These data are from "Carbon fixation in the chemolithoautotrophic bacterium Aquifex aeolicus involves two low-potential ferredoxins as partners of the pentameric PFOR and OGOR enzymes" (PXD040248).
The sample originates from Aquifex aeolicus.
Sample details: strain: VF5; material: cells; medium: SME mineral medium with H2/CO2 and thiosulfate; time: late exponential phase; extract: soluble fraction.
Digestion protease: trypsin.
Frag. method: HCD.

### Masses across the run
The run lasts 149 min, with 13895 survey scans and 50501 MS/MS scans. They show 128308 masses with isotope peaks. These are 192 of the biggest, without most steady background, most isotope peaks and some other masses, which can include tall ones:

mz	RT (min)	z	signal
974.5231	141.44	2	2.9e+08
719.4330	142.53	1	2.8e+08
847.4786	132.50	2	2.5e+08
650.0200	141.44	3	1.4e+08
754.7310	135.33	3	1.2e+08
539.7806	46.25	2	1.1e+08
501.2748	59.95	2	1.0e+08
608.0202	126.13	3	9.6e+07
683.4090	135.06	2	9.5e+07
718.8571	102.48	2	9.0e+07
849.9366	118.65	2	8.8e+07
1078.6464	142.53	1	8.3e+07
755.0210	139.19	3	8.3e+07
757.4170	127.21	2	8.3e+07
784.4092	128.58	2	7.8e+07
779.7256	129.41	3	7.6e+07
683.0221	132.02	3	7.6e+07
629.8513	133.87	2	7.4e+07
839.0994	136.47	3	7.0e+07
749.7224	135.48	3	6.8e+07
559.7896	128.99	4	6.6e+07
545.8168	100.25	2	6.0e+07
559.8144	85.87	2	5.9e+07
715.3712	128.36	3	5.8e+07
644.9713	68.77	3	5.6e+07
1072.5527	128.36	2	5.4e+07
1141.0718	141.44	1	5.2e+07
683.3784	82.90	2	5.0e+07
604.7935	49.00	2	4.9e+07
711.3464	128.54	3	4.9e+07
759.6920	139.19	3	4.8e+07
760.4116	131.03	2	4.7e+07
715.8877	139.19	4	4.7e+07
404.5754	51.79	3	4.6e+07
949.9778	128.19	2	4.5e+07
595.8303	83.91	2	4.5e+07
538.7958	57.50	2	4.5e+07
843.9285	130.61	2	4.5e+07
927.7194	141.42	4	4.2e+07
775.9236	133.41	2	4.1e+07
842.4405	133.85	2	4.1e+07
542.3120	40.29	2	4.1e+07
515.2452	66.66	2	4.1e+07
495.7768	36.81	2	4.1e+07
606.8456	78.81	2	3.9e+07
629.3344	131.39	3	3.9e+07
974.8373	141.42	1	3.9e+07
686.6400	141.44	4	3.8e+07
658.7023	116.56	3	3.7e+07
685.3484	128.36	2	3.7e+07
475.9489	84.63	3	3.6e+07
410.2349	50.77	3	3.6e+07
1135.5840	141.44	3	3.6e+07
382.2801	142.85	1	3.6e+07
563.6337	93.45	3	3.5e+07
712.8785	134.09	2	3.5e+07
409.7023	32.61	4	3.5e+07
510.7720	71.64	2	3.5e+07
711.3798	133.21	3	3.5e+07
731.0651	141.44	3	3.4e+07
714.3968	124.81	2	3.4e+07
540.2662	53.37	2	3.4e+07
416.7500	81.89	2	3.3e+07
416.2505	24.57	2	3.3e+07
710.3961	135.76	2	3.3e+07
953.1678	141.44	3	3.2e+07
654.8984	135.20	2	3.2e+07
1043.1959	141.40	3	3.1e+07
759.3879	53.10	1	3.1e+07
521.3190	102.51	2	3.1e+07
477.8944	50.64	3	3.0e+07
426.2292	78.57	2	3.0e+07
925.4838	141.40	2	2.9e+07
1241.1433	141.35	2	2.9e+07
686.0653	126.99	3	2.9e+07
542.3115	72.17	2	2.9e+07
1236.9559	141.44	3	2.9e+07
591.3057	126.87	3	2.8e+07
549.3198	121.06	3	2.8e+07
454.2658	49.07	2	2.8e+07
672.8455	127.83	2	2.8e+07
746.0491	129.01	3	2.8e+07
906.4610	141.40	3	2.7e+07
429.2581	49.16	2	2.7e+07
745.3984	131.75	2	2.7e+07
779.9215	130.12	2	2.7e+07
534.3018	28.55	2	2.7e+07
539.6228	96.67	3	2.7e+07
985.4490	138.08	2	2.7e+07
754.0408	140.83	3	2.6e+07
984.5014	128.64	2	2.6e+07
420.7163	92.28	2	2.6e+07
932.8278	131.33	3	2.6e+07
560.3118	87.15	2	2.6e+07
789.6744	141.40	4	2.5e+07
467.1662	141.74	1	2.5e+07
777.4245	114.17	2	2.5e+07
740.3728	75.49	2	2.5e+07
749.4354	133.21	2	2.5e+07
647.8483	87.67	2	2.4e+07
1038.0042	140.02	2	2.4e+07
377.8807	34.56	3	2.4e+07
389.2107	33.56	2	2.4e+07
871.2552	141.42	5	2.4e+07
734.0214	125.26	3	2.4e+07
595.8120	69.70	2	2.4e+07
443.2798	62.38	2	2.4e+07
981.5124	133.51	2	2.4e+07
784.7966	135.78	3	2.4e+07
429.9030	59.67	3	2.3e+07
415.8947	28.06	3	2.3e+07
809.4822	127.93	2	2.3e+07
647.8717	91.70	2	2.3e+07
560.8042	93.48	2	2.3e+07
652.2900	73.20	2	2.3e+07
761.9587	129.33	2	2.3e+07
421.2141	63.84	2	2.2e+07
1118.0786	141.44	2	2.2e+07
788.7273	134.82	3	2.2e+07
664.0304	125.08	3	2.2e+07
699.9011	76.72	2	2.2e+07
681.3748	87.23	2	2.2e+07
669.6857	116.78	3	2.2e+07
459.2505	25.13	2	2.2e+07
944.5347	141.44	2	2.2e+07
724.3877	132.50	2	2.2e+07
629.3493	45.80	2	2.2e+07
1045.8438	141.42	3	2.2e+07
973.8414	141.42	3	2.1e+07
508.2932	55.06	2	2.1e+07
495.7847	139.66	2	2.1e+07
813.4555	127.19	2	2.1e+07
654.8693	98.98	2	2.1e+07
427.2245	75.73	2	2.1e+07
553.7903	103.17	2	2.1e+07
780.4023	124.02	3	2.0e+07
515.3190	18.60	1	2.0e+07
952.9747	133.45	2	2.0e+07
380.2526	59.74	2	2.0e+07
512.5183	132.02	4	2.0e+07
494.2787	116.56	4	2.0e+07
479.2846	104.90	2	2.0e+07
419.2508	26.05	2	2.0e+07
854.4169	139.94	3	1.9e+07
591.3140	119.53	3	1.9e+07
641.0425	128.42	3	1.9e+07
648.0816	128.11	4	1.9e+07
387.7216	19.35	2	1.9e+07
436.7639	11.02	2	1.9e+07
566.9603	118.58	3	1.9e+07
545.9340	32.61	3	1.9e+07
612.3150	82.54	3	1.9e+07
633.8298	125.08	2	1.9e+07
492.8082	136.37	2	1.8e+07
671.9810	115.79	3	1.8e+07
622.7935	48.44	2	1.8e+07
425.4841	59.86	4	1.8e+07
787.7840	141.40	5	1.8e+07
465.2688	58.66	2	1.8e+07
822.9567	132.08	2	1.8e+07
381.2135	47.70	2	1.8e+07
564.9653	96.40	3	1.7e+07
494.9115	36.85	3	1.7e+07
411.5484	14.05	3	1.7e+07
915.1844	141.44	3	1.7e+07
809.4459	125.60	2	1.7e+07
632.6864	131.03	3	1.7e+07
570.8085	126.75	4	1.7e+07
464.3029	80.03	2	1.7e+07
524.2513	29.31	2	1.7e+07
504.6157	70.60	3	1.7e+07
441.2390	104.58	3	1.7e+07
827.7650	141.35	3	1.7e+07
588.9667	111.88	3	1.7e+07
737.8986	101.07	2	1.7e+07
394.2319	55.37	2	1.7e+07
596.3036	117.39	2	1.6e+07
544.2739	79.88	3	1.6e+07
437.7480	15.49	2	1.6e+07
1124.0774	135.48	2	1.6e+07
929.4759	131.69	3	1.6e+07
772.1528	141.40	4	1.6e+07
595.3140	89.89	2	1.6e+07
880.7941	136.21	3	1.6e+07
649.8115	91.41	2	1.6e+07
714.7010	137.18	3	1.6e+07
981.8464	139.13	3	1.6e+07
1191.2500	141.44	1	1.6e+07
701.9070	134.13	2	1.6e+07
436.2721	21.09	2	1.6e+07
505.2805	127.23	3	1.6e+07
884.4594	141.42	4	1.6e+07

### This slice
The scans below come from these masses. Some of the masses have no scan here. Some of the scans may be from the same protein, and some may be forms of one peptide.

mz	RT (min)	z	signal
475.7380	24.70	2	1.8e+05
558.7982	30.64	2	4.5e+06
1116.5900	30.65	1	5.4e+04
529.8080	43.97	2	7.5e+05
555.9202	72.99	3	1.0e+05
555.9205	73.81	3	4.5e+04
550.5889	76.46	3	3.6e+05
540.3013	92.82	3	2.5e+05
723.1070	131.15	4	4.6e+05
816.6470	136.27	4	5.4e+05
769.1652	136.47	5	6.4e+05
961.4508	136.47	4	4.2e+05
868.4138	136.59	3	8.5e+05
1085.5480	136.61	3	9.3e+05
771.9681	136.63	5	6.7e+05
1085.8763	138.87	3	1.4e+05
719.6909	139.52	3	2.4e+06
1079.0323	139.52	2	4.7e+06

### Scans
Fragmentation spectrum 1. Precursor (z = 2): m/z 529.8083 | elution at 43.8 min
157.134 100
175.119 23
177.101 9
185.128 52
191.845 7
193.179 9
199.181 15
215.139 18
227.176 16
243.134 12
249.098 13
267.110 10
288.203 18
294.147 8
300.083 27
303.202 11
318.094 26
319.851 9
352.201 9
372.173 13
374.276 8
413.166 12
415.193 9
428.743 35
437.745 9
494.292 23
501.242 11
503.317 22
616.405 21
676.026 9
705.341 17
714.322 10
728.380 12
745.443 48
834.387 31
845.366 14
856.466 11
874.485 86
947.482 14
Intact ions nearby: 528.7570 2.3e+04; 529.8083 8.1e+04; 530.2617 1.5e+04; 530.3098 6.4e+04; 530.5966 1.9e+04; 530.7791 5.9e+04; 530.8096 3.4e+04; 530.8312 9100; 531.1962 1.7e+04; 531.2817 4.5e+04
Rank 1: ALEEIEKVK
Estimated confidence: 99%
Other possibilities: -
Protein: Isoleucine--tRNA ligase (ileS, O66651)
Fragment assignments:
157.134 100 a2+
175.119 23 ?
177.101 9 ?
185.128 52 b2+
191.845 7 ?
193.179 9 ?
199.181 15 ?
215.139 18 LE-CO internal
227.176 16 ?
243.134 12 LE internal
249.098 13 ?
267.110 10 ?
288.203 18 ?
294.147 8 ?
300.083 27 ?
303.202 11 ?
318.094 26 ?
319.851 9 ?
352.201 9 ?
372.173 13 LEE internal
374.276 8 y3+
413.166 12 ?
415.193 9 ?
428.743 35 y7-H2O++
437.745 9 y7++
494.292 23 y8++
501.242 11 ?
503.317 22 y4+
616.405 21 y5+
676.026 9 ?
705.341 17 ?
714.322 10 ?
728.380 12 ?
745.443 48 y6+
834.387 31 ?
845.366 14 ?
856.466 11 y7-H2O+
874.485 86 y7+
947.482 14 ?

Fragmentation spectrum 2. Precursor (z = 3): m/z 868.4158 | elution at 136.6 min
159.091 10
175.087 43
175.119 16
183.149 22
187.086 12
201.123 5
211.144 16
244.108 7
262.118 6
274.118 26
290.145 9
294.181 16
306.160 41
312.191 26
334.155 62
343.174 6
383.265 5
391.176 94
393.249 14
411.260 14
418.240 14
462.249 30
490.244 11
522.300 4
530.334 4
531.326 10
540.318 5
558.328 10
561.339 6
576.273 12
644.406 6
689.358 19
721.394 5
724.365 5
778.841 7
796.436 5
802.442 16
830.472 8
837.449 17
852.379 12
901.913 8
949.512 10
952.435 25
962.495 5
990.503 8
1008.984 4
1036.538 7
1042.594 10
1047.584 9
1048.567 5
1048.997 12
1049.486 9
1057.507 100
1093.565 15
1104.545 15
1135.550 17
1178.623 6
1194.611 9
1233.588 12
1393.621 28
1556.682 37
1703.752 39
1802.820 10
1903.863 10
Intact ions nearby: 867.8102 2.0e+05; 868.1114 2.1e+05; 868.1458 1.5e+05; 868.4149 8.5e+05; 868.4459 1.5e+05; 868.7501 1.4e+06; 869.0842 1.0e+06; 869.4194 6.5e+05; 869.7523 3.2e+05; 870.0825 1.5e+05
Rank 1: FWGVPITVFYC[Carbamidomethyl]ENC[Carbamidomethyl]GEIIKDR
Estimated confidence: 99%
Other possibilities: -
Protein: Isoleucine--tRNA ligase (ileS, O66651)
Fragment assignments:
159.091 10 W immonium
175.087 43 ?
175.119 16 y1+
183.149 22 PI-CO internal
187.086 12 ?
201.123 5 TV internal
211.144 16 PI internal
244.108 7 WG internal
262.118 6 ?
274.118 26 ?
290.145 9 y2+
294.181 16 PIT-H2O internal
306.160 41 a2+
312.191 26 PIT internal
334.155 62 b2+
343.174 6 WGV internal
383.265 5 ?
391.176 94 b3+
393.249 14 ?
411.260 14 VPIT internal
418.240 14 y3+
462.249 30 a4+
490.244 11 b4+
522.300 4 ?
530.334 4 ?
531.326 10 y4+
540.318 5 ?
558.328 10 PITVF internal
561.339 6 ?
576.273 12 ?
644.406 6 y5+
689.358 19 ?
721.394 5 PITVFY internal
724.365 5 ?
778.841 7 y12++
796.436 5 ?
802.442 16 ?
830.472 8 y7+
837.449 17 ?
852.379 12 y13++
901.913 8 y14++
949.512 10 ?
952.435 25 y15++
962.495 5 ?
990.503 8 y8+
1008.984 4 y16++
1036.538 7 ?
1042.594 10 ?
1047.584 9 ?
1048.567 5 ?
1048.997 12 y17-NH3++
1049.486 9 ?
1057.507 100 y17++
1093.565 15 ?
1104.545 15 y9+
1135.550 17 y19++
1178.623 6 ?
1194.611 9 ?
1233.588 12 y10+
1393.621 28 y11+
1556.682 37 y12+
1703.752 39 y13+
1802.820 10 y14+
1903.863 10 y15+

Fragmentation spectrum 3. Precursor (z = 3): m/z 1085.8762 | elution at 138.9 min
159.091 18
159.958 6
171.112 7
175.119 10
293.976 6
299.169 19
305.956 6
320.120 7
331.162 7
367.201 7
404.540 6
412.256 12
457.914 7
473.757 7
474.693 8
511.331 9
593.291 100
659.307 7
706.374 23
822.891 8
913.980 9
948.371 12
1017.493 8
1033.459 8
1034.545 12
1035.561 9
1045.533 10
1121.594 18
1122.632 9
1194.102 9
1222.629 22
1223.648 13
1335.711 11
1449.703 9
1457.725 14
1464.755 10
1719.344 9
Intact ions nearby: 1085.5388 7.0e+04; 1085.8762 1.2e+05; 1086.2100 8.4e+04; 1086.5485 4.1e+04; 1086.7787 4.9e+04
Rank 1: VAQLVEN[Deamidated]SEKGSDVWFELTSSQLLPEGYK isolated at M+1
Estimated confidence: 90%
Other possibilities: -
Protein: Isoleucine--tRNA ligase (ileS, O66651)
Fragment assignments:
159.091 18 W immonium
159.958 6 ?
171.112 7 b2+
175.119 10 ?
293.976 6 ?
299.169 19 b3+
305.956 6 ?
320.120 7 ?
331.162 7 ?
367.201 7 y3+
404.540 6 ?
412.256 12 b4+
457.914 7 ?
473.757 7 ?
474.693 8 ?
511.331 9 b5+
593.291 100 y5+
659.307 7 ?
706.374 23 y6+
822.891 8 ?
913.980 9 ?
948.371 12 ?
1017.493 8 ?
1033.459 8 ?
1034.545 12 y9+
1035.561 9 ?
1045.533 10 ?
1121.594 18 y10+
1122.632 9 ?
1194.102 9 ?
1222.629 22 y11+
1223.648 13 ?
1335.711 11 y12+
1449.703 9 ?
1457.725 14 b14+
1464.755 10 y13+
1719.344 9 ?

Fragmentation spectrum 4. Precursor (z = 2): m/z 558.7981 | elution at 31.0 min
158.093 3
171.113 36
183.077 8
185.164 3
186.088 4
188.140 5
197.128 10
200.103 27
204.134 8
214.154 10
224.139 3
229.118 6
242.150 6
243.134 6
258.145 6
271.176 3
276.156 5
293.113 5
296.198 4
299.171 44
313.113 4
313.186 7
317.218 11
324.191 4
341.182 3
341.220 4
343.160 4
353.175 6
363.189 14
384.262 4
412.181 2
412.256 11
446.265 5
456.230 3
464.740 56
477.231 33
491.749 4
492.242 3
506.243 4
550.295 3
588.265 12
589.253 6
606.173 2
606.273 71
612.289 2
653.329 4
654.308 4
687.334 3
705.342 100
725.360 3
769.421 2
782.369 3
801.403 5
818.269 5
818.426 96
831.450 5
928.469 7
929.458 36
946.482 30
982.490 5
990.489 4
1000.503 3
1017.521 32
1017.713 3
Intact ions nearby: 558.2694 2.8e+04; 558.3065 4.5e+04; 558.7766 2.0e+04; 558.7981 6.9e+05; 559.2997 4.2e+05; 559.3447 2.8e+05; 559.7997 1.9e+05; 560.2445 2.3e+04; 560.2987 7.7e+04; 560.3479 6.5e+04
Rank 1: VAQLVENSEK
Estimated confidence: 99%
Other possibilities: -
Protein: Isoleucine--tRNA ligase (ileS, O66651)
Fragment assignments:
158.093 3 ?
171.113 36 b2+
183.077 8 ?
185.164 3 ?
186.088 4 ?
188.140 5 ?
197.128 10 ?
200.103 27 AQ internal
204.134 8 ?
214.154 10 QL-CO internal
224.139 3 ?
229.118 6 VE internal
242.150 6 QL internal
243.134 6 ?
258.145 6 y2-H2O+
271.176 3 a3+
276.156 5 y2+
293.113 5 ?
296.198 4 ?
299.171 44 b3+
313.113 4 ?
313.186 7 AQL internal
317.218 11 ?
324.191 4 ?
341.182 3 ?
341.220 4 QLV internal
343.160 4 VEN internal
353.175 6 y6++
363.189 14 y3+
384.262 4 a4+
412.181 2 ?
412.256 11 b4+
446.265 5 ?
456.230 3 ?
464.740 56 y8-H2O++
477.231 33 y4+
491.749 4 ?
492.242 3 ?
506.243 4 ?
550.295 3 ?
588.265 12 y5-H2O+
589.253 6 y5-NH3+
606.173 2 ?
606.273 71 y5+
612.289 2 ?
653.329 4 ?
654.308 4 ?
687.334 3 y6-H2O+
705.342 100 y6+
725.360 3 ?
769.421 2 ?
782.369 3 ?
801.403 5 y7-NH3+
818.269 5 ?
818.426 96 y7+
831.450 5 ?
928.469 7 y8-H2O+
929.458 36 y8-NH3+
946.482 30 y8+
982.490 5 ?
990.489 4 ?
1000.503 3 y9-NH3+
1017.521 32 y9+
1017.713 3 ?

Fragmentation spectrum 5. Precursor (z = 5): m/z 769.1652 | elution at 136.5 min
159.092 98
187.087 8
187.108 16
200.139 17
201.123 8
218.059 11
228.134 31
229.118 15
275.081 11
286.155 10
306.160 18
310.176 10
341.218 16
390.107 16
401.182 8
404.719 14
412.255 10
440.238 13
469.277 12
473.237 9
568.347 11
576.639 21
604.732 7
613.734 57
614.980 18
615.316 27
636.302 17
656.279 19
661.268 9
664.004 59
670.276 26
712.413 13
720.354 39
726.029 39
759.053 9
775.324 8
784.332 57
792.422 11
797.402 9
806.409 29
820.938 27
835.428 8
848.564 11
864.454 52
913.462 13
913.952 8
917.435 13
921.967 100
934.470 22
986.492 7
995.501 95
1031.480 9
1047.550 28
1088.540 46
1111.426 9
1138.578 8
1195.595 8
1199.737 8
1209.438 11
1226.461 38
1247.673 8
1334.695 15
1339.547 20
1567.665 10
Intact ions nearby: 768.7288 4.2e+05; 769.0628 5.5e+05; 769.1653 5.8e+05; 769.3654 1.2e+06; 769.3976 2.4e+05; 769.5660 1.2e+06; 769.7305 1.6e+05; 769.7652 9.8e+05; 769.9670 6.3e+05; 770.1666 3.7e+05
Rank 1: C[Carbamidomethyl]GGDSFTKEEDILDVWFDSGC[Carbamidomethyl]SHAAVIRPLGFQK
Estimated confidence: 90%
Other possibilities: -
Protein: Isoleucine--tRNA ligase (ileS, O66651)
Fragment assignments:
159.092 98 W immonium
187.087 8 ?
187.108 16 ?
200.139 17 ?
201.123 8 DI-CO internal
218.059 11 b2+
228.134 31 ?
229.118 15 DI internal
275.081 11 b3+
286.155 10 VW internal
306.160 18 ?
310.176 10 ?
341.218 16 ?
390.107 16 b4+
401.182 8 DVW internal
404.719 14 ?
412.255 10 ?
440.238 13 ?
469.277 12 ?
473.237 9 ?
568.347 11 ?
576.639 21 y16+++
604.732 7 b11-H2O++
613.734 57 b11++
614.980 18 y17+++
615.316 27 y17+++ isotope
636.302 17 ?
656.279 19 ?
661.268 9 b12-H2O++
664.004 59 y18+++
670.276 26 b12++
712.413 13 y13++
720.354 39 ?
726.029 39 y19+++
759.053 9 y20+++
775.324 8 b14-H2O++
784.332 57 b14++
792.422 11 y14++
797.402 9 y21+++
806.409 29 ?
820.938 27 y15++
835.428 8 ?
848.564 11 ?
864.454 52 y16++
913.462 13 y17-NH3++
913.952 8 ?
917.435 13 ?
921.967 100 y17++
934.470 22 ?
986.492 7 y18-H2O++
995.501 95 y18++
1031.480 9 ?
1047.550 28 ?
1088.540 46 y19++
1111.426 9 b10+
1138.578 8 ?
1195.595 8 y21++
1199.737 8 ?
1209.438 11 b11-NH3+
1226.461 38 b11+
1247.673 8 ?
1334.695 15 ?
1339.547 20 b12+
1567.665 10 b14+

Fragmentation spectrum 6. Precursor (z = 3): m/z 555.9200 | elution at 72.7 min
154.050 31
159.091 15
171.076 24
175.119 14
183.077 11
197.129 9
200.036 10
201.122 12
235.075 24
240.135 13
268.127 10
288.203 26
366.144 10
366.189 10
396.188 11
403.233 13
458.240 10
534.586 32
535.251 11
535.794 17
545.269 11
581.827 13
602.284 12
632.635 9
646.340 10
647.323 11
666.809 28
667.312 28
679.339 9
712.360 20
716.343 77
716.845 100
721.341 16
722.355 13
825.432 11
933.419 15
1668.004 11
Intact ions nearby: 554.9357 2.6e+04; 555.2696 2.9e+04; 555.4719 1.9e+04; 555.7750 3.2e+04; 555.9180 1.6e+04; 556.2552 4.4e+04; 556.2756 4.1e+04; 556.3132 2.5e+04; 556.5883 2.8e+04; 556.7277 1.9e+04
Rank 1: SM[Oxidation]VENRPDWC[Carbamidomethyl]ISR
Estimated confidence: 99%
Other possibilities: -
Protein: Isoleucine--tRNA ligase (ileS, O66651)
Fragment assignments:
154.050 31 ?
159.091 15 W immonium
171.076 24 b2-CH4SO+
175.119 14 y1+
183.077 11 ?
197.129 9 ?
200.036 10 ?
201.122 12 ?
235.075 24 b2+
240.135 13 ?
268.127 10 ?
288.203 26 ?
366.144 10 ?
366.189 10 ?
396.188 11 ?
403.233 13 ?
458.240 10 ?
534.586 32 precursor-CH4SO+++
535.251 11 ?
535.794 17 ?
545.269 11 y8++
581.827 13 ?
602.284 12 y9++
632.635 9 ?
646.340 10 ?
647.323 11 ?
666.809 28 y10++
667.312 28 y10++ isotope
679.339 9 ?
712.360 20 ?
716.343 77 y11++
716.845 100 y11++ isotope
721.341 16 y5+
722.355 13 ?
825.432 11 ?
933.419 15 y7+
1668.004 11 ?

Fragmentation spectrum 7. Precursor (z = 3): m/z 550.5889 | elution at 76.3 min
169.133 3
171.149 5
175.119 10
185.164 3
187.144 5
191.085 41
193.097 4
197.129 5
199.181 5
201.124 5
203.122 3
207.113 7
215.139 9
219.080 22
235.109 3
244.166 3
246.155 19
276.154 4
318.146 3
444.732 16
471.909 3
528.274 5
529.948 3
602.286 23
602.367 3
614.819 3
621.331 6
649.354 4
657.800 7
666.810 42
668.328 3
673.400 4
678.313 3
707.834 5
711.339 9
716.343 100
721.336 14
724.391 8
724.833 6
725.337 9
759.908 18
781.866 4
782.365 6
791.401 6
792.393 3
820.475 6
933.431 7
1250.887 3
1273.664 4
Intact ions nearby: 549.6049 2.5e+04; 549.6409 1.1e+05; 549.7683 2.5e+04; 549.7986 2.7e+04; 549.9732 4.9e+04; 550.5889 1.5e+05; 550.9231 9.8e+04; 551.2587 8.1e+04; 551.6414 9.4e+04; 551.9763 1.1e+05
Compared with scan 6, the neutral mass is about 15.99 Da lighter. The peaks in common include scan 6's y1+, y5+, y7+, y9++, y10++ and y11++. Moved by the same mass: scan 6's b2+ to 219.080.
Rank 1: SMVENRPDWC[Carbamidomethyl]ISR
Estimated confidence: 99%
Other possibilities: -
Protein: Isoleucine--tRNA ligase (ileS, O66651)
Fragment assignments:
169.133 3 ?
171.149 5 ?
175.119 10 y1+
185.164 3 ?
187.144 5 ?
191.085 41 a2+
193.097 4 ?
197.129 5 ?
199.181 5 ?
201.124 5 IS internal
203.122 3 ?
207.113 7 ?
215.139 9 ?
219.080 22 b2+
235.109 3 ?
244.166 3 ?
246.155 19 ?
276.154 4 ?
318.146 3 b3+
444.732 16 ?
471.909 3 ?
528.274 5 ?
529.948 3 ?
602.286 23 y9++
602.367 3 ?
614.819 3 ?
621.331 6 ?
649.354 4 ?
657.800 7 y10-H2O++
666.810 42 y10++
668.328 3 ?
673.400 4 ?
678.313 3 ?
707.834 5 y11-NH3++
711.339 9 ?
716.343 100 y11++
721.336 14 y5+
724.391 8 ?
724.833 6 ?
725.337 9 ?
759.908 18 ?
781.866 4 y12++
782.365 6 y12++ isotope
791.401 6 ?
792.393 3 ?
820.475 6 ?
933.431 7 y7+
1250.887 3 ?
1273.664 4 ?

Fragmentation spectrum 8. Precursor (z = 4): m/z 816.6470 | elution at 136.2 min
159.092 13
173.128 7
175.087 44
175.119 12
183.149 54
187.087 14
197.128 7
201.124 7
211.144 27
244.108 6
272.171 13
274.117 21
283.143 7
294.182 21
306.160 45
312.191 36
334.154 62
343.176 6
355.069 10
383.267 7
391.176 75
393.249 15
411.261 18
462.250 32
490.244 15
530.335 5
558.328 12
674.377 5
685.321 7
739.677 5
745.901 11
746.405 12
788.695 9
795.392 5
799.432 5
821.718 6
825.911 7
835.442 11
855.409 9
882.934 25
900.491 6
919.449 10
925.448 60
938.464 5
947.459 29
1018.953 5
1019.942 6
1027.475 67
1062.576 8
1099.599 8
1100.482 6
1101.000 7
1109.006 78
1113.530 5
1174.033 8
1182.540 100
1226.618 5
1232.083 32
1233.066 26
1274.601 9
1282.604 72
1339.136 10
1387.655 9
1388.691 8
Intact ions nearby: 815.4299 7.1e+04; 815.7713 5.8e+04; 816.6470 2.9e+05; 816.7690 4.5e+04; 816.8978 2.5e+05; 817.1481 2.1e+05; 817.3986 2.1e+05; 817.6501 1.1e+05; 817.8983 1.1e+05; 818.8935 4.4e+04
Compared with scan 2, the neutral mass is about 660.33 Da heavier. The peaks in common include scan 2's b2+, b3+, b4+ and y1+. Shifted by that mass, divided by the ion's charge: that scan's y12++ to 1109.006 (y17++ here), y13++ to 1182.540 (y18++ here), y14++ to 1232.083 (y19++ here), y15++ to 1282.604 (y20++ here), y16++ to 1339.136 (y21++ here).
Rank 1: FWGVPITVFYC[Carbamidomethyl]ENC[Carbamidomethyl]GEIIKDREVFER
Estimated confidence: 99%
Other possibilities: -
Protein: Isoleucine--tRNA ligase (ileS, O66651)
Fragment assignments:
159.092 13 W immonium
173.128 7 TV-CO internal
175.087 44 ?
175.119 12 y1+
183.149 54 PI-CO internal
187.087 14 ?
197.128 7 VP internal
201.124 7 TV internal
211.144 27 PI internal
244.108 6 WG internal
272.171 13 ?
274.117 21 ?
283.143 7 ?
294.182 21 PIT-H2O internal
306.160 45 a2+
312.191 36 PIT internal
334.154 62 b2+
343.176 6 WGV internal
355.069 10 ?
383.267 7 ?
391.176 75 b3+
393.249 15 ?
411.261 18 VPIT internal
462.250 32 a4+
490.244 15 b4+
530.335 5 ?
558.328 12 PITVF internal
674.377 5 ?
685.321 7 y16+++
739.677 5 y17+++
745.901 11 y12++
746.405 12 y12++ isotope
788.695 9 y18+++
795.392 5 ?
799.432 5 ?
821.718 6 y19+++
825.911 7 y13++
835.442 11 y6+
855.409 9 y20+++
882.934 25 y14++
900.491 6 b8+
919.449 10 ?
925.448 60 y22+++
938.464 5 ?
947.459 29 y15++
1018.953 5 y16-NH3++
1019.942 6 ?
1027.475 67 y16++
1062.576 8 ?
1099.599 8 ?
1100.482 6 y17-NH3++
1101.000 7 ?
1109.006 78 y17++
1113.530 5 ?
1174.033 8 y18-NH3++
1182.540 100 y18++
1226.618 5 ?
1232.083 32 y19++
1233.066 26 ?
1274.601 9 ?
1282.604 72 y20++
1339.136 10 y21++
1387.655 9 y22++
1388.691 8 ?

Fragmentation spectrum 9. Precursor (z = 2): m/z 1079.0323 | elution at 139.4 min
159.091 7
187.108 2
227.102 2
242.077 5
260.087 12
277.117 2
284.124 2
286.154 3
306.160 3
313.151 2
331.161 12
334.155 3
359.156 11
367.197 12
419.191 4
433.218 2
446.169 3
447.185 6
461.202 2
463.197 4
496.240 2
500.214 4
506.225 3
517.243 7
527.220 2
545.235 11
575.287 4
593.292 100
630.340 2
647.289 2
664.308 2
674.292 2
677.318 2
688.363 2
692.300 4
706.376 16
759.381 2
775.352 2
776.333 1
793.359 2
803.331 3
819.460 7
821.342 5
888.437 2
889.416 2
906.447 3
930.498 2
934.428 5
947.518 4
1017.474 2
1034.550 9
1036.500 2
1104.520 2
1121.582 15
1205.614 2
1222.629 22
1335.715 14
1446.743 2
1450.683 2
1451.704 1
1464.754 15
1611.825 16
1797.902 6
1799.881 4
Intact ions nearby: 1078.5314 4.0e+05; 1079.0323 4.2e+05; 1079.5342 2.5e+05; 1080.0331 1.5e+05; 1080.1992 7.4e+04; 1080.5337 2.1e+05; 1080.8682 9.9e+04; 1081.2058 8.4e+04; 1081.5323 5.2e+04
Rank 1: GSDVWFELTSSQLLPEGYK isolated at M+1
Estimated confidence: 99%
Other possibilities: -
Protein: Isoleucine--tRNA ligase (ileS, O66651)
Fragment assignments:
159.091 7 W immonium
187.108 2 ?
227.102 2 PE internal
242.077 5 b3-H2O+
260.087 12 b3+
277.117 2 FE internal
284.124 2 PEG internal
286.154 3 VW internal
306.160 3 WF-CO internal
313.151 2 ?
331.161 12 a4+
334.155 3 WF internal
359.156 11 b4+
367.197 12 y3+
419.191 4 ?
433.218 2 ?
446.169 3 ?
447.185 6 PEGY internal
461.202 2 ?
463.197 4 WFE internal
496.240 2 y4+
500.214 4 ?
506.225 3 ?
517.243 7 a5+
527.220 2 b5-H2O+
545.235 11 b5+
575.287 4 y5-H2O+
593.292 100 y5+
630.340 2 ?
647.289 2 ?
664.308 2 a6+
674.292 2 b6-H2O+
677.318 2 ?
688.363 2 y6-H2O+
692.300 4 b6+
706.376 16 y6+
759.381 2 ?
775.352 2 ?
776.333 1 ?
793.359 2 ?
803.331 3 b7-H2O+
819.460 7 y7+
821.342 5 b7+
888.437 2 ?
889.416 2 ?
906.447 3 ?
930.498 2 y8-NH3+
934.428 5 b8+
947.518 4 y8+
1017.474 2 b9-H2O+
1034.550 9 y9+
1036.500 2 ?
1104.520 2 ?
1121.582 15 y10+
1205.614 2 ?
1222.629 22 y11+
1335.715 14 y12+
1446.743 2 y13-H2O+
1450.683 2 b13+
1451.704 1 ?
1464.754 15 y13+
1611.825 16 y14+
1797.902 6 y15+
1799.881 4 ?

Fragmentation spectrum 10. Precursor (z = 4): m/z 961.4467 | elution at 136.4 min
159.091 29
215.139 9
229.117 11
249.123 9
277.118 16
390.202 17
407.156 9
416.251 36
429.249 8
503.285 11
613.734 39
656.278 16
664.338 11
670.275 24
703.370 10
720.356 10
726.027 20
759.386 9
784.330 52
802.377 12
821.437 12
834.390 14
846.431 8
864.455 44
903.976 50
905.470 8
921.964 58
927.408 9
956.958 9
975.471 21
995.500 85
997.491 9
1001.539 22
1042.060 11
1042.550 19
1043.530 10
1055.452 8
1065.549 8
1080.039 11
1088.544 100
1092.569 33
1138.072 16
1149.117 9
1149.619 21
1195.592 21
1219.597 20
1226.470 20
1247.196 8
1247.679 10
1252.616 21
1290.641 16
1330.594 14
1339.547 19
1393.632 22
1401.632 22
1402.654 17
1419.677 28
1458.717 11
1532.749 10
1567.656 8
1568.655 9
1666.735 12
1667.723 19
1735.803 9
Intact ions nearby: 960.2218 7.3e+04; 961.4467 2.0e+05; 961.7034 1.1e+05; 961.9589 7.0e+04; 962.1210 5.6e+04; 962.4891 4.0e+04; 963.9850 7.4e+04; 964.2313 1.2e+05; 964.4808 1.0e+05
Rank 1: C[Carbamidomethyl]GGDSFTKEEDILDVWFDSGC[Carbamidomethyl]SHAAVIRPLGFQK isolated at M+1
Estimated confidence: 60%
Other possibilities: -
Protein: Isoleucine--tRNA ligase (ileS, O66651), if the peptide is right
Fragment assignments:
159.091 29 W immonium
215.139 9 ?
229.117 11 DI internal
249.123 9 FT internal
277.118 16 ?
390.202 17 ?
407.156 9 GDSF internal
416.251 36 ?
429.249 8 ?
503.285 11 ?
613.734 39 b11++
656.278 16 ?
664.338 11 ?
670.275 24 b12++
703.370 10 ?
720.356 10 ?
726.027 20 y19+++
759.386 9 ?
784.330 52 b14++
802.377 12 ?
821.437 12 ?
834.390 14 ?
846.431 8 ?
864.455 44 y16++
903.976 50 ?
905.470 8 ?
921.964 58 y17++
927.408 9 ?
956.958 9 precursor-NH3++++
975.471 21 ?
995.500 85 y18++
997.491 9 ?
1001.539 22 ?
1042.060 11 ?
1042.550 19 ?
1043.530 10 ?
1055.452 8 ?
1065.549 8 ?
1080.039 11 y19-NH3++
1088.544 100 y19++
1092.569 33 ?
1138.072 16 y20++
1149.117 9 ?
1149.619 21 ?
1195.592 21 y21++
1219.597 20 ?
1226.470 20 b11+
1247.196 8 ?
1247.679 10 ?
1252.616 21 ?
1290.641 16 ?
1330.594 14 ?
1339.547 19 b12+
1393.632 22 ?
1401.632 22 ?
1402.654 17 ?
1419.677 28 ?
1458.717 11 ?
1532.749 10 ?
1567.656 8 b14+
1568.655 9 b14+ isotope
1666.735 12 b15+
1667.723 19 ?
1735.803 9 ?

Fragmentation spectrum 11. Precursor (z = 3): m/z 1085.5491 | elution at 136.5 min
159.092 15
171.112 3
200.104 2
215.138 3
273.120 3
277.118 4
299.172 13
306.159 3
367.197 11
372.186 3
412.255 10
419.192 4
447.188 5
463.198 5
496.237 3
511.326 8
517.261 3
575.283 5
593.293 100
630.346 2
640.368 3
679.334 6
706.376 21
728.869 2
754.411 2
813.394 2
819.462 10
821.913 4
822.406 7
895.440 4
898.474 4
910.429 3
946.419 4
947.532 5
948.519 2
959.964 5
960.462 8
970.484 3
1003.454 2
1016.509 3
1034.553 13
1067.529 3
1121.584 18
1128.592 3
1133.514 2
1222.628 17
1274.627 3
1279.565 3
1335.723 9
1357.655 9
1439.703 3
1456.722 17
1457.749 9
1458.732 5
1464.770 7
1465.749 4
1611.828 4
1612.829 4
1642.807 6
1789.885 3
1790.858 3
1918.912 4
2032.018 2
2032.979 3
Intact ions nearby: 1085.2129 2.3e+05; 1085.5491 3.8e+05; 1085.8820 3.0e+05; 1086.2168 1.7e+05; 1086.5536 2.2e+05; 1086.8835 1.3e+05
Rank 1: VAQLVENSEKGSDVWFELTSSQLLPEGYK isolated at M+1
Estimated confidence: 99%
Other possibilities: -
Protein: Isoleucine--tRNA ligase (ileS, O66651)
Fragment assignments:
159.092 15 W immonium
171.112 3 b2+
200.104 2 AQ internal
215.138 3 LT internal
273.120 3 ?
277.118 4 FE internal
299.172 13 b3+
306.159 3 ?
367.197 11 y3+
372.186 3 ?
412.255 10 b4+
419.192 4 ?
447.188 5 PEGY internal
463.198 5 WFE internal
496.237 3 y4+
511.326 8 b5+
517.261 3 ?
575.283 5 y5-H2O+
593.293 100 y5+
630.346 2 ?
640.368 3 b6+
679.334 6 b13++
706.376 21 y6+
728.869 2 b14++
754.411 2 b7+
813.394 2 b15-NH3++
819.462 10 y7+
821.913 4 b15++
822.406 7 ?
895.440 4 b16++
898.474 4 ?
910.429 3 ?
946.419 4 ?
947.532 5 y8+
948.519 2 ?
959.964 5 b17++
960.462 8 b17++ isotope
970.484 3 b9+
1003.454 2 ?
1016.509 3 b18++
1034.553 13 y9+
1067.529 3 ?
1121.584 18 y10+
1128.592 3 ?
1133.514 2 ?
1222.628 17 y11+
1274.627 3 b23++
1279.565 3 ?
1335.723 9 y12+
1357.655 9 b13+
1439.703 3 b14-NH3+
1456.722 17 b14+
1457.749 9 ?
1458.732 5 ?
1464.770 7 y13+
1465.749 4 ?
1611.828 4 y14+
1612.829 4 y14+ isotope
1642.807 6 b15+
1789.885 3 b16+
1790.858 3 ?
1918.912 4 b17+
2032.018 2 b18+
2032.979 3 ?

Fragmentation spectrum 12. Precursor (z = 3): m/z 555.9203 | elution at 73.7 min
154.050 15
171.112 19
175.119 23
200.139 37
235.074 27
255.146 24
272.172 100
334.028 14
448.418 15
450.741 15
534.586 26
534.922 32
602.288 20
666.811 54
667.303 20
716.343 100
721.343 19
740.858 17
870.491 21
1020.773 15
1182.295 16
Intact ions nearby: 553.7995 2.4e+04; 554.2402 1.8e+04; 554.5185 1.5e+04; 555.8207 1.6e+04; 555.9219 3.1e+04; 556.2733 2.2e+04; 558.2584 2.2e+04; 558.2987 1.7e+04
The same precursor as scan 6. Recurring here: scan 6's b2+, y1+, y5+, y9++, y10++ and y11++.
Rank 1: SM[Oxidation]VENRPDWC[Carbamidomethyl]ISR
Estimated confidence: 90%
Other possibilities: -
Protein: Isoleucine--tRNA ligase (ileS, O66651)
Fragment assignments:
154.050 15 ?
171.112 19 ?
175.119 23 y1+
200.139 37 ?
235.074 27 b2+
255.146 24 ?
272.172 100 ?
334.028 14 ?
448.418 15 ?
450.741 15 ?
534.586 26 precursor-CH4SO+++
534.922 32 precursor-CH4SO+++ isotope
602.288 20 y9++
666.811 54 y10++
667.303 20 ?
716.343 100 y11++
721.343 19 y5+
740.858 17 ?
870.491 21 ?
1020.773 15 ?
1182.295 16 ?

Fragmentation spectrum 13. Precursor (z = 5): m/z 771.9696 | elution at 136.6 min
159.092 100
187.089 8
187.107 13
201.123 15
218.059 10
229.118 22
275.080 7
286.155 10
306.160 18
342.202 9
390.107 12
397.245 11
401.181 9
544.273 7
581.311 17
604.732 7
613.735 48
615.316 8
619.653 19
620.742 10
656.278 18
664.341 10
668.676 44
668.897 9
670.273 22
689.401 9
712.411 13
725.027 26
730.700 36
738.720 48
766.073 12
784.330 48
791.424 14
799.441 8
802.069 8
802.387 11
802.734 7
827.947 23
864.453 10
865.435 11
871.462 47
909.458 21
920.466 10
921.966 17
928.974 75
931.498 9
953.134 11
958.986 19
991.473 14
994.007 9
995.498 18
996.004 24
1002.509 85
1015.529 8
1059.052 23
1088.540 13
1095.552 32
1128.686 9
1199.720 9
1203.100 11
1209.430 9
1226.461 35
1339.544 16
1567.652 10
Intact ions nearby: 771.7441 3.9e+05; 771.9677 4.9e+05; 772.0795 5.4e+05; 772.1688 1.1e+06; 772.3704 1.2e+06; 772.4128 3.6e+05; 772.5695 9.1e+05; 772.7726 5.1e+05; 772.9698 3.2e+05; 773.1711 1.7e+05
Against scan 5, the neutral mass is about 14.02 Da heavier. The peaks in common include that scan's b4+, b11+, b11++, b12+, b12++, b14+, b14++ and y13++. Moved by the same mass, divided by the ion's charge: that scan's y14++ to 799.441, y15++ to 827.947, y16++ to 871.462, y16+++ to 581.311, y17++ to 928.974.
Rank 1: C[Carbamidomethyl]GGDSFTKEEDILDVWFDSGC[Propionamide]SHAAVIRPLGFQK
Estimated confidence: 90%
Other possibilities: -
Protein: Isoleucine--tRNA ligase (ileS, O66651)
Fragment assignments:
159.092 100 W immonium
187.089 8 ?
187.107 13 ?
201.123 15 DI-CO internal
218.059 10 b2+
229.118 22 DI internal
275.080 7 b3+
286.155 10 VW internal
306.160 18 ?
342.202 9 DIL internal
390.107 12 b4+
397.245 11 ?
401.181 9 DVW internal
544.273 7 ?
581.311 17 y16+++
604.732 7 b11-H2O++
613.735 48 b11++
615.316 8 ?
619.653 19 y17+++
620.742 10 ?
656.278 18 ?
664.341 10 ?
668.676 44 y18+++
668.897 9 y12++
670.273 22 b12++
689.401 9 y6+
712.411 13 y13++
725.027 26 ?
730.700 36 y19+++
738.720 48 ?
766.073 12 ?
784.330 48 b14++
791.424 14 ?
799.441 8 y14++
802.069 8 y21+++
802.387 11 ?
802.734 7 ?
827.947 23 y15++
864.453 10 ?
865.435 11 ?
871.462 47 y16++
909.458 21 ?
920.466 10 y17-NH3++
921.966 17 ?
928.974 75 y17++
931.498 9 ?
953.134 11 ?
958.986 19 ?
991.473 14 ?
994.007 9 y18-NH3++
995.498 18 ?
996.004 24 ?
1002.509 85 y18++
1015.529 8 ?
1059.052 23 ?
1088.540 13 ?
1095.552 32 y19++
1128.686 9 y10+
1199.720 9 y11+
1203.100 11 ?
1209.430 9 b11-NH3+
1226.461 35 b11+
1339.544 16 b12+
1567.652 10 b14+

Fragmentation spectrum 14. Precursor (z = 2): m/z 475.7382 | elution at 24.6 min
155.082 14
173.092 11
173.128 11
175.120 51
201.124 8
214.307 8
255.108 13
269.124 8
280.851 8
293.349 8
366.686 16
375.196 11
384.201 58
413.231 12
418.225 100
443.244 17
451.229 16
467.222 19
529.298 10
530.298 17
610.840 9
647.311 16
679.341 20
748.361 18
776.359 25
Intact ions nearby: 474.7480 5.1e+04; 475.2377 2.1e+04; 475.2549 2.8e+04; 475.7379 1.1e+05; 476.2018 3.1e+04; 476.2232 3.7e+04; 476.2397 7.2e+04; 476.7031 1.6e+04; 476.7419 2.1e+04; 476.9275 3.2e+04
Rank 1: DREVFER
Estimated confidence: 90%
Other possibilities: -
Protein: Isoleucine--tRNA ligase (ileS, O66651)
Fragment assignments:
155.082 14 ?
173.092 11 ?
173.128 11 ?
175.120 51 y1+
201.124 8 ?
214.307 8 ?
255.108 13 b2-NH3+
269.124 8 ?
280.851 8 ?
293.349 8 ?
366.686 16 ?
375.196 11 ?
384.201 58 ?
413.231 12 ?
418.225 100 y6++
443.244 17 ?
451.229 16 y3+
467.222 19 precursor-NH3++
529.298 10 ?
530.298 17 ?
610.840 9 ?
647.311 16 b5+
679.341 20 y5+
748.361 18 a6+
776.359 25 b6+

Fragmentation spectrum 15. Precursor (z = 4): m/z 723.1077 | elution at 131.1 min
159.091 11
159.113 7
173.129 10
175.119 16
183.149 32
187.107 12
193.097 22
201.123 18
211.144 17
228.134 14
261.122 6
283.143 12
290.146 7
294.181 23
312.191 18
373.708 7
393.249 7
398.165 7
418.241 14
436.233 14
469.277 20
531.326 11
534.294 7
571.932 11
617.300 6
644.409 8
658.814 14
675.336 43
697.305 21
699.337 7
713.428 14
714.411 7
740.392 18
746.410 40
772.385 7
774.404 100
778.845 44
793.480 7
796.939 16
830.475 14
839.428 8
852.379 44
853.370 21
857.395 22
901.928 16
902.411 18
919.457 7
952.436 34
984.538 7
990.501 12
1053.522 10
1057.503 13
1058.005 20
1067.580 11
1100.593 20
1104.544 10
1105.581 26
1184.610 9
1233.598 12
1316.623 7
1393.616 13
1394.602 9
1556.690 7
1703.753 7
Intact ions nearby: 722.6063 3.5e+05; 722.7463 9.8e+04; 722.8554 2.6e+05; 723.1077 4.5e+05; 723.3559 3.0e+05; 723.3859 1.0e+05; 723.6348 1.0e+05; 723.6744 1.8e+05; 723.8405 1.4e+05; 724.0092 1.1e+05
Rank 1: QRFWGVPITVFYC[Carbamidomethyl]ENC[Carbamidomethyl]GEIIKDR isolated at M+2
Estimated confidence: 99%
Other possibilities: -
Protein: Isoleucine--tRNA ligase (ileS, O66651)
Fragment assignments:
159.091 11 W immonium
159.113 7 ?
173.129 10 TV-CO internal
175.119 16 y1+
183.149 32 PI-CO internal
187.107 12 ?
193.097 22 ?
201.123 18 TV internal
211.144 17 PI internal
228.134 14 ?
261.122 6 ?
283.143 12 ?
290.146 7 y2+
294.181 23 PIT-H2O internal
312.191 18 PIT internal
373.708 7 ?
393.249 7 ?
398.165 7 ?
418.241 14 y3+
436.233 14 b7++
469.277 20 ?
531.326 11 y4+
534.294 7 b9-H2O++
571.932 11 ?
617.300 6 y10++
644.409 8 y5+
658.814 14 ?
675.336 43 b5+
697.305 21 y11++
699.337 7 ?
713.428 14 ?
714.411 7 ?
740.392 18 ?
746.410 40 a6+
772.385 7 ?
774.404 100 b6+
778.845 44 y12++
793.480 7 ?
796.939 16 ?
830.475 14 y7+
839.428 8 ?
852.379 44 y13++
853.370 21 ?
857.395 22 ?
901.928 16 y14++
902.411 18 ?
919.457 7 ?
952.436 34 y15++
984.538 7 b8+
990.501 12 y8+
1053.522 10 ?
1057.503 13 y17++
1058.005 20 y17++ isotope
1067.580 11 b9-H2O+
1100.593 20 ?
1104.544 10 y9+
1105.581 26 ?
1184.610 9 ?
1233.598 12 y10+
1316.623 7 ?
1393.616 13 y11+
1394.602 9 ?
1556.690 7 y12+
1703.753 7 y13+

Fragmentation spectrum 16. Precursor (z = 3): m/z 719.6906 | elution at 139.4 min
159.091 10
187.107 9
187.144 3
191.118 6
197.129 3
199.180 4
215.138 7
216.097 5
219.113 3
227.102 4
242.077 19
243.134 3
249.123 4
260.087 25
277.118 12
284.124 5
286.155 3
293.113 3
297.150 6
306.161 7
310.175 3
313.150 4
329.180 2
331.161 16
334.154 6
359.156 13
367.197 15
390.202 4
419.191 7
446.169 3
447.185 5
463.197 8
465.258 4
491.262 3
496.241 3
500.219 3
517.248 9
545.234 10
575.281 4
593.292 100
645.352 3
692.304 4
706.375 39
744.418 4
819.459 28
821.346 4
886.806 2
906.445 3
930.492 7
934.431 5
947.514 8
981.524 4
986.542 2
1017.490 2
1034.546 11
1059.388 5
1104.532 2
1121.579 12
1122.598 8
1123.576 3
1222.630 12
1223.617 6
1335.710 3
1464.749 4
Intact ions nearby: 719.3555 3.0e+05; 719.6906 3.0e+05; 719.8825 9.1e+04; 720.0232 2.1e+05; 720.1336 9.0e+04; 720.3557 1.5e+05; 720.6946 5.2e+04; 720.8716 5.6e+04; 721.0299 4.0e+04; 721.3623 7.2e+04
Rank 1: GSDVWFELTSSQLLPEGYK isolated at M+1
Estimated confidence: 99%
Other possibilities: -
Protein: Isoleucine--tRNA ligase (ileS, O66651)
Fragment assignments:
159.091 10 W immonium
187.107 9 ?
187.144 3 LT-CO internal
191.118 6 ?
197.129 3 LT-H2O internal
199.180 4 ?
215.138 7 LT internal
216.097 5 SQ internal
219.113 3 ?
227.102 4 PE internal
242.077 19 b3-H2O+
243.134 3 EL internal
249.123 4 FE-CO internal
260.087 25 b3+
277.118 12 FE internal
284.124 5 PEG internal
286.155 3 VW internal
293.113 3 ?
297.150 6 y5++
306.161 7 WF-CO internal
310.175 3 y2+
313.150 4 ?
329.180 2 SQL internal
331.161 16 a4+
334.154 6 WF internal
359.156 13 b4+
367.197 15 y3+
390.202 4 FEL internal
419.191 7 ?
446.169 3 ?
447.185 5 PEGY internal
463.197 8 WFE internal
465.258 4 y8-H2O++
491.262 3 ?
496.241 3 y4+
500.219 3 ?
517.248 9 ?
545.234 10 b5+
575.281 4 y5-H2O+
593.292 100 y5+
645.352 3 ?
692.304 4 b6+
706.375 39 y6+
744.418 4 ?
819.459 28 y7+
821.346 4 b7+
886.806 2 ?
906.445 3 ?
930.492 7 y8-NH3+
934.431 5 b8+
947.514 8 y8+
981.524 4 ?
986.542 2 ?
1017.490 2 ?
1034.546 11 y9+
1059.388 5 ?
1104.532 2 ?
1121.579 12 y10+
1122.598 8 ?
1123.576 3 ?
1222.630 12 y11+
1223.617 6 ?
1335.710 3 y12+
1464.749 4 y13+

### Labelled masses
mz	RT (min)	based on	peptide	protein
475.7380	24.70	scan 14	DREVFER	ileS
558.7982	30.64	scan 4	VAQLVENSEK	ileS
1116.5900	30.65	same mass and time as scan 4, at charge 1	VAQLVENSEK	ileS
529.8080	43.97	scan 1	ALEEIEKVK	ileS
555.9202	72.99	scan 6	SM[Oxidation]VENRPDWC[Carbamidomethyl]ISR	ileS
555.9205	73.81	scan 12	SM[Oxidation]VENRPDWC[Carbamidomethyl]ISR	ileS
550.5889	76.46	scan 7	SMVENRPDWC[Carbamidomethyl]ISR	ileS
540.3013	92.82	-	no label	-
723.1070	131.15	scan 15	QRFWGVPITVFYC[Carbamidomethyl]ENC[Carbamidomethyl]GEIIKDR isolated at M+2	ileS
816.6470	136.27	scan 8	FWGVPITVFYC[Carbamidomethyl]ENC[Carbamidomethyl]GEIIKDREVFER	ileS
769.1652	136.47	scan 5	C[Carbamidomethyl]GGDSFTKEEDILDVWFDSGC[Carbamidomethyl]SHAAVIRPLGFQK	ileS
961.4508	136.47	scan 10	C[Carbamidomethyl]GGDSFTKEEDILDVWFDSGC[Carbamidomethyl]SHAAVIRPLGFQK isolated at M+1 (uncertain)	ileS, if the peptide is right
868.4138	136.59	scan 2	FWGVPITVFYC[Carbamidomethyl]ENC[Carbamidomethyl]GEIIKDR	ileS
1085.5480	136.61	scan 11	VAQLVENSEKGSDVWFELTSSQLLPEGYK isolated at M+1	ileS
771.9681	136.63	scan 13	C[Carbamidomethyl]GGDSFTKEEDILDVWFDSGC[Propionamide]SHAAVIRPLGFQK	ileS
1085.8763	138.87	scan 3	VAQLVEN[Deamidated]SEKGSDVWFELTSSQLLPEGYK isolated at M+1	ileS
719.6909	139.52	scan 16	GSDVWFELTSSQLLPEGYK isolated at M+1	ileS
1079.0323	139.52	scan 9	GSDVWFELTSSQLLPEGYK isolated at M+1	ileS

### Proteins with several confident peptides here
- Scans 1, 2, 3, 4, 5, 6, 7, 8, 9, 11, 12, 13, 14, 15 and 16: 10 peptides of Isoleucine--tRNA ligase (ileS, O66651). These scans cover residues 451-459, 471-540 and 544-577 of its 956 residues. Scan 10 may belong here too.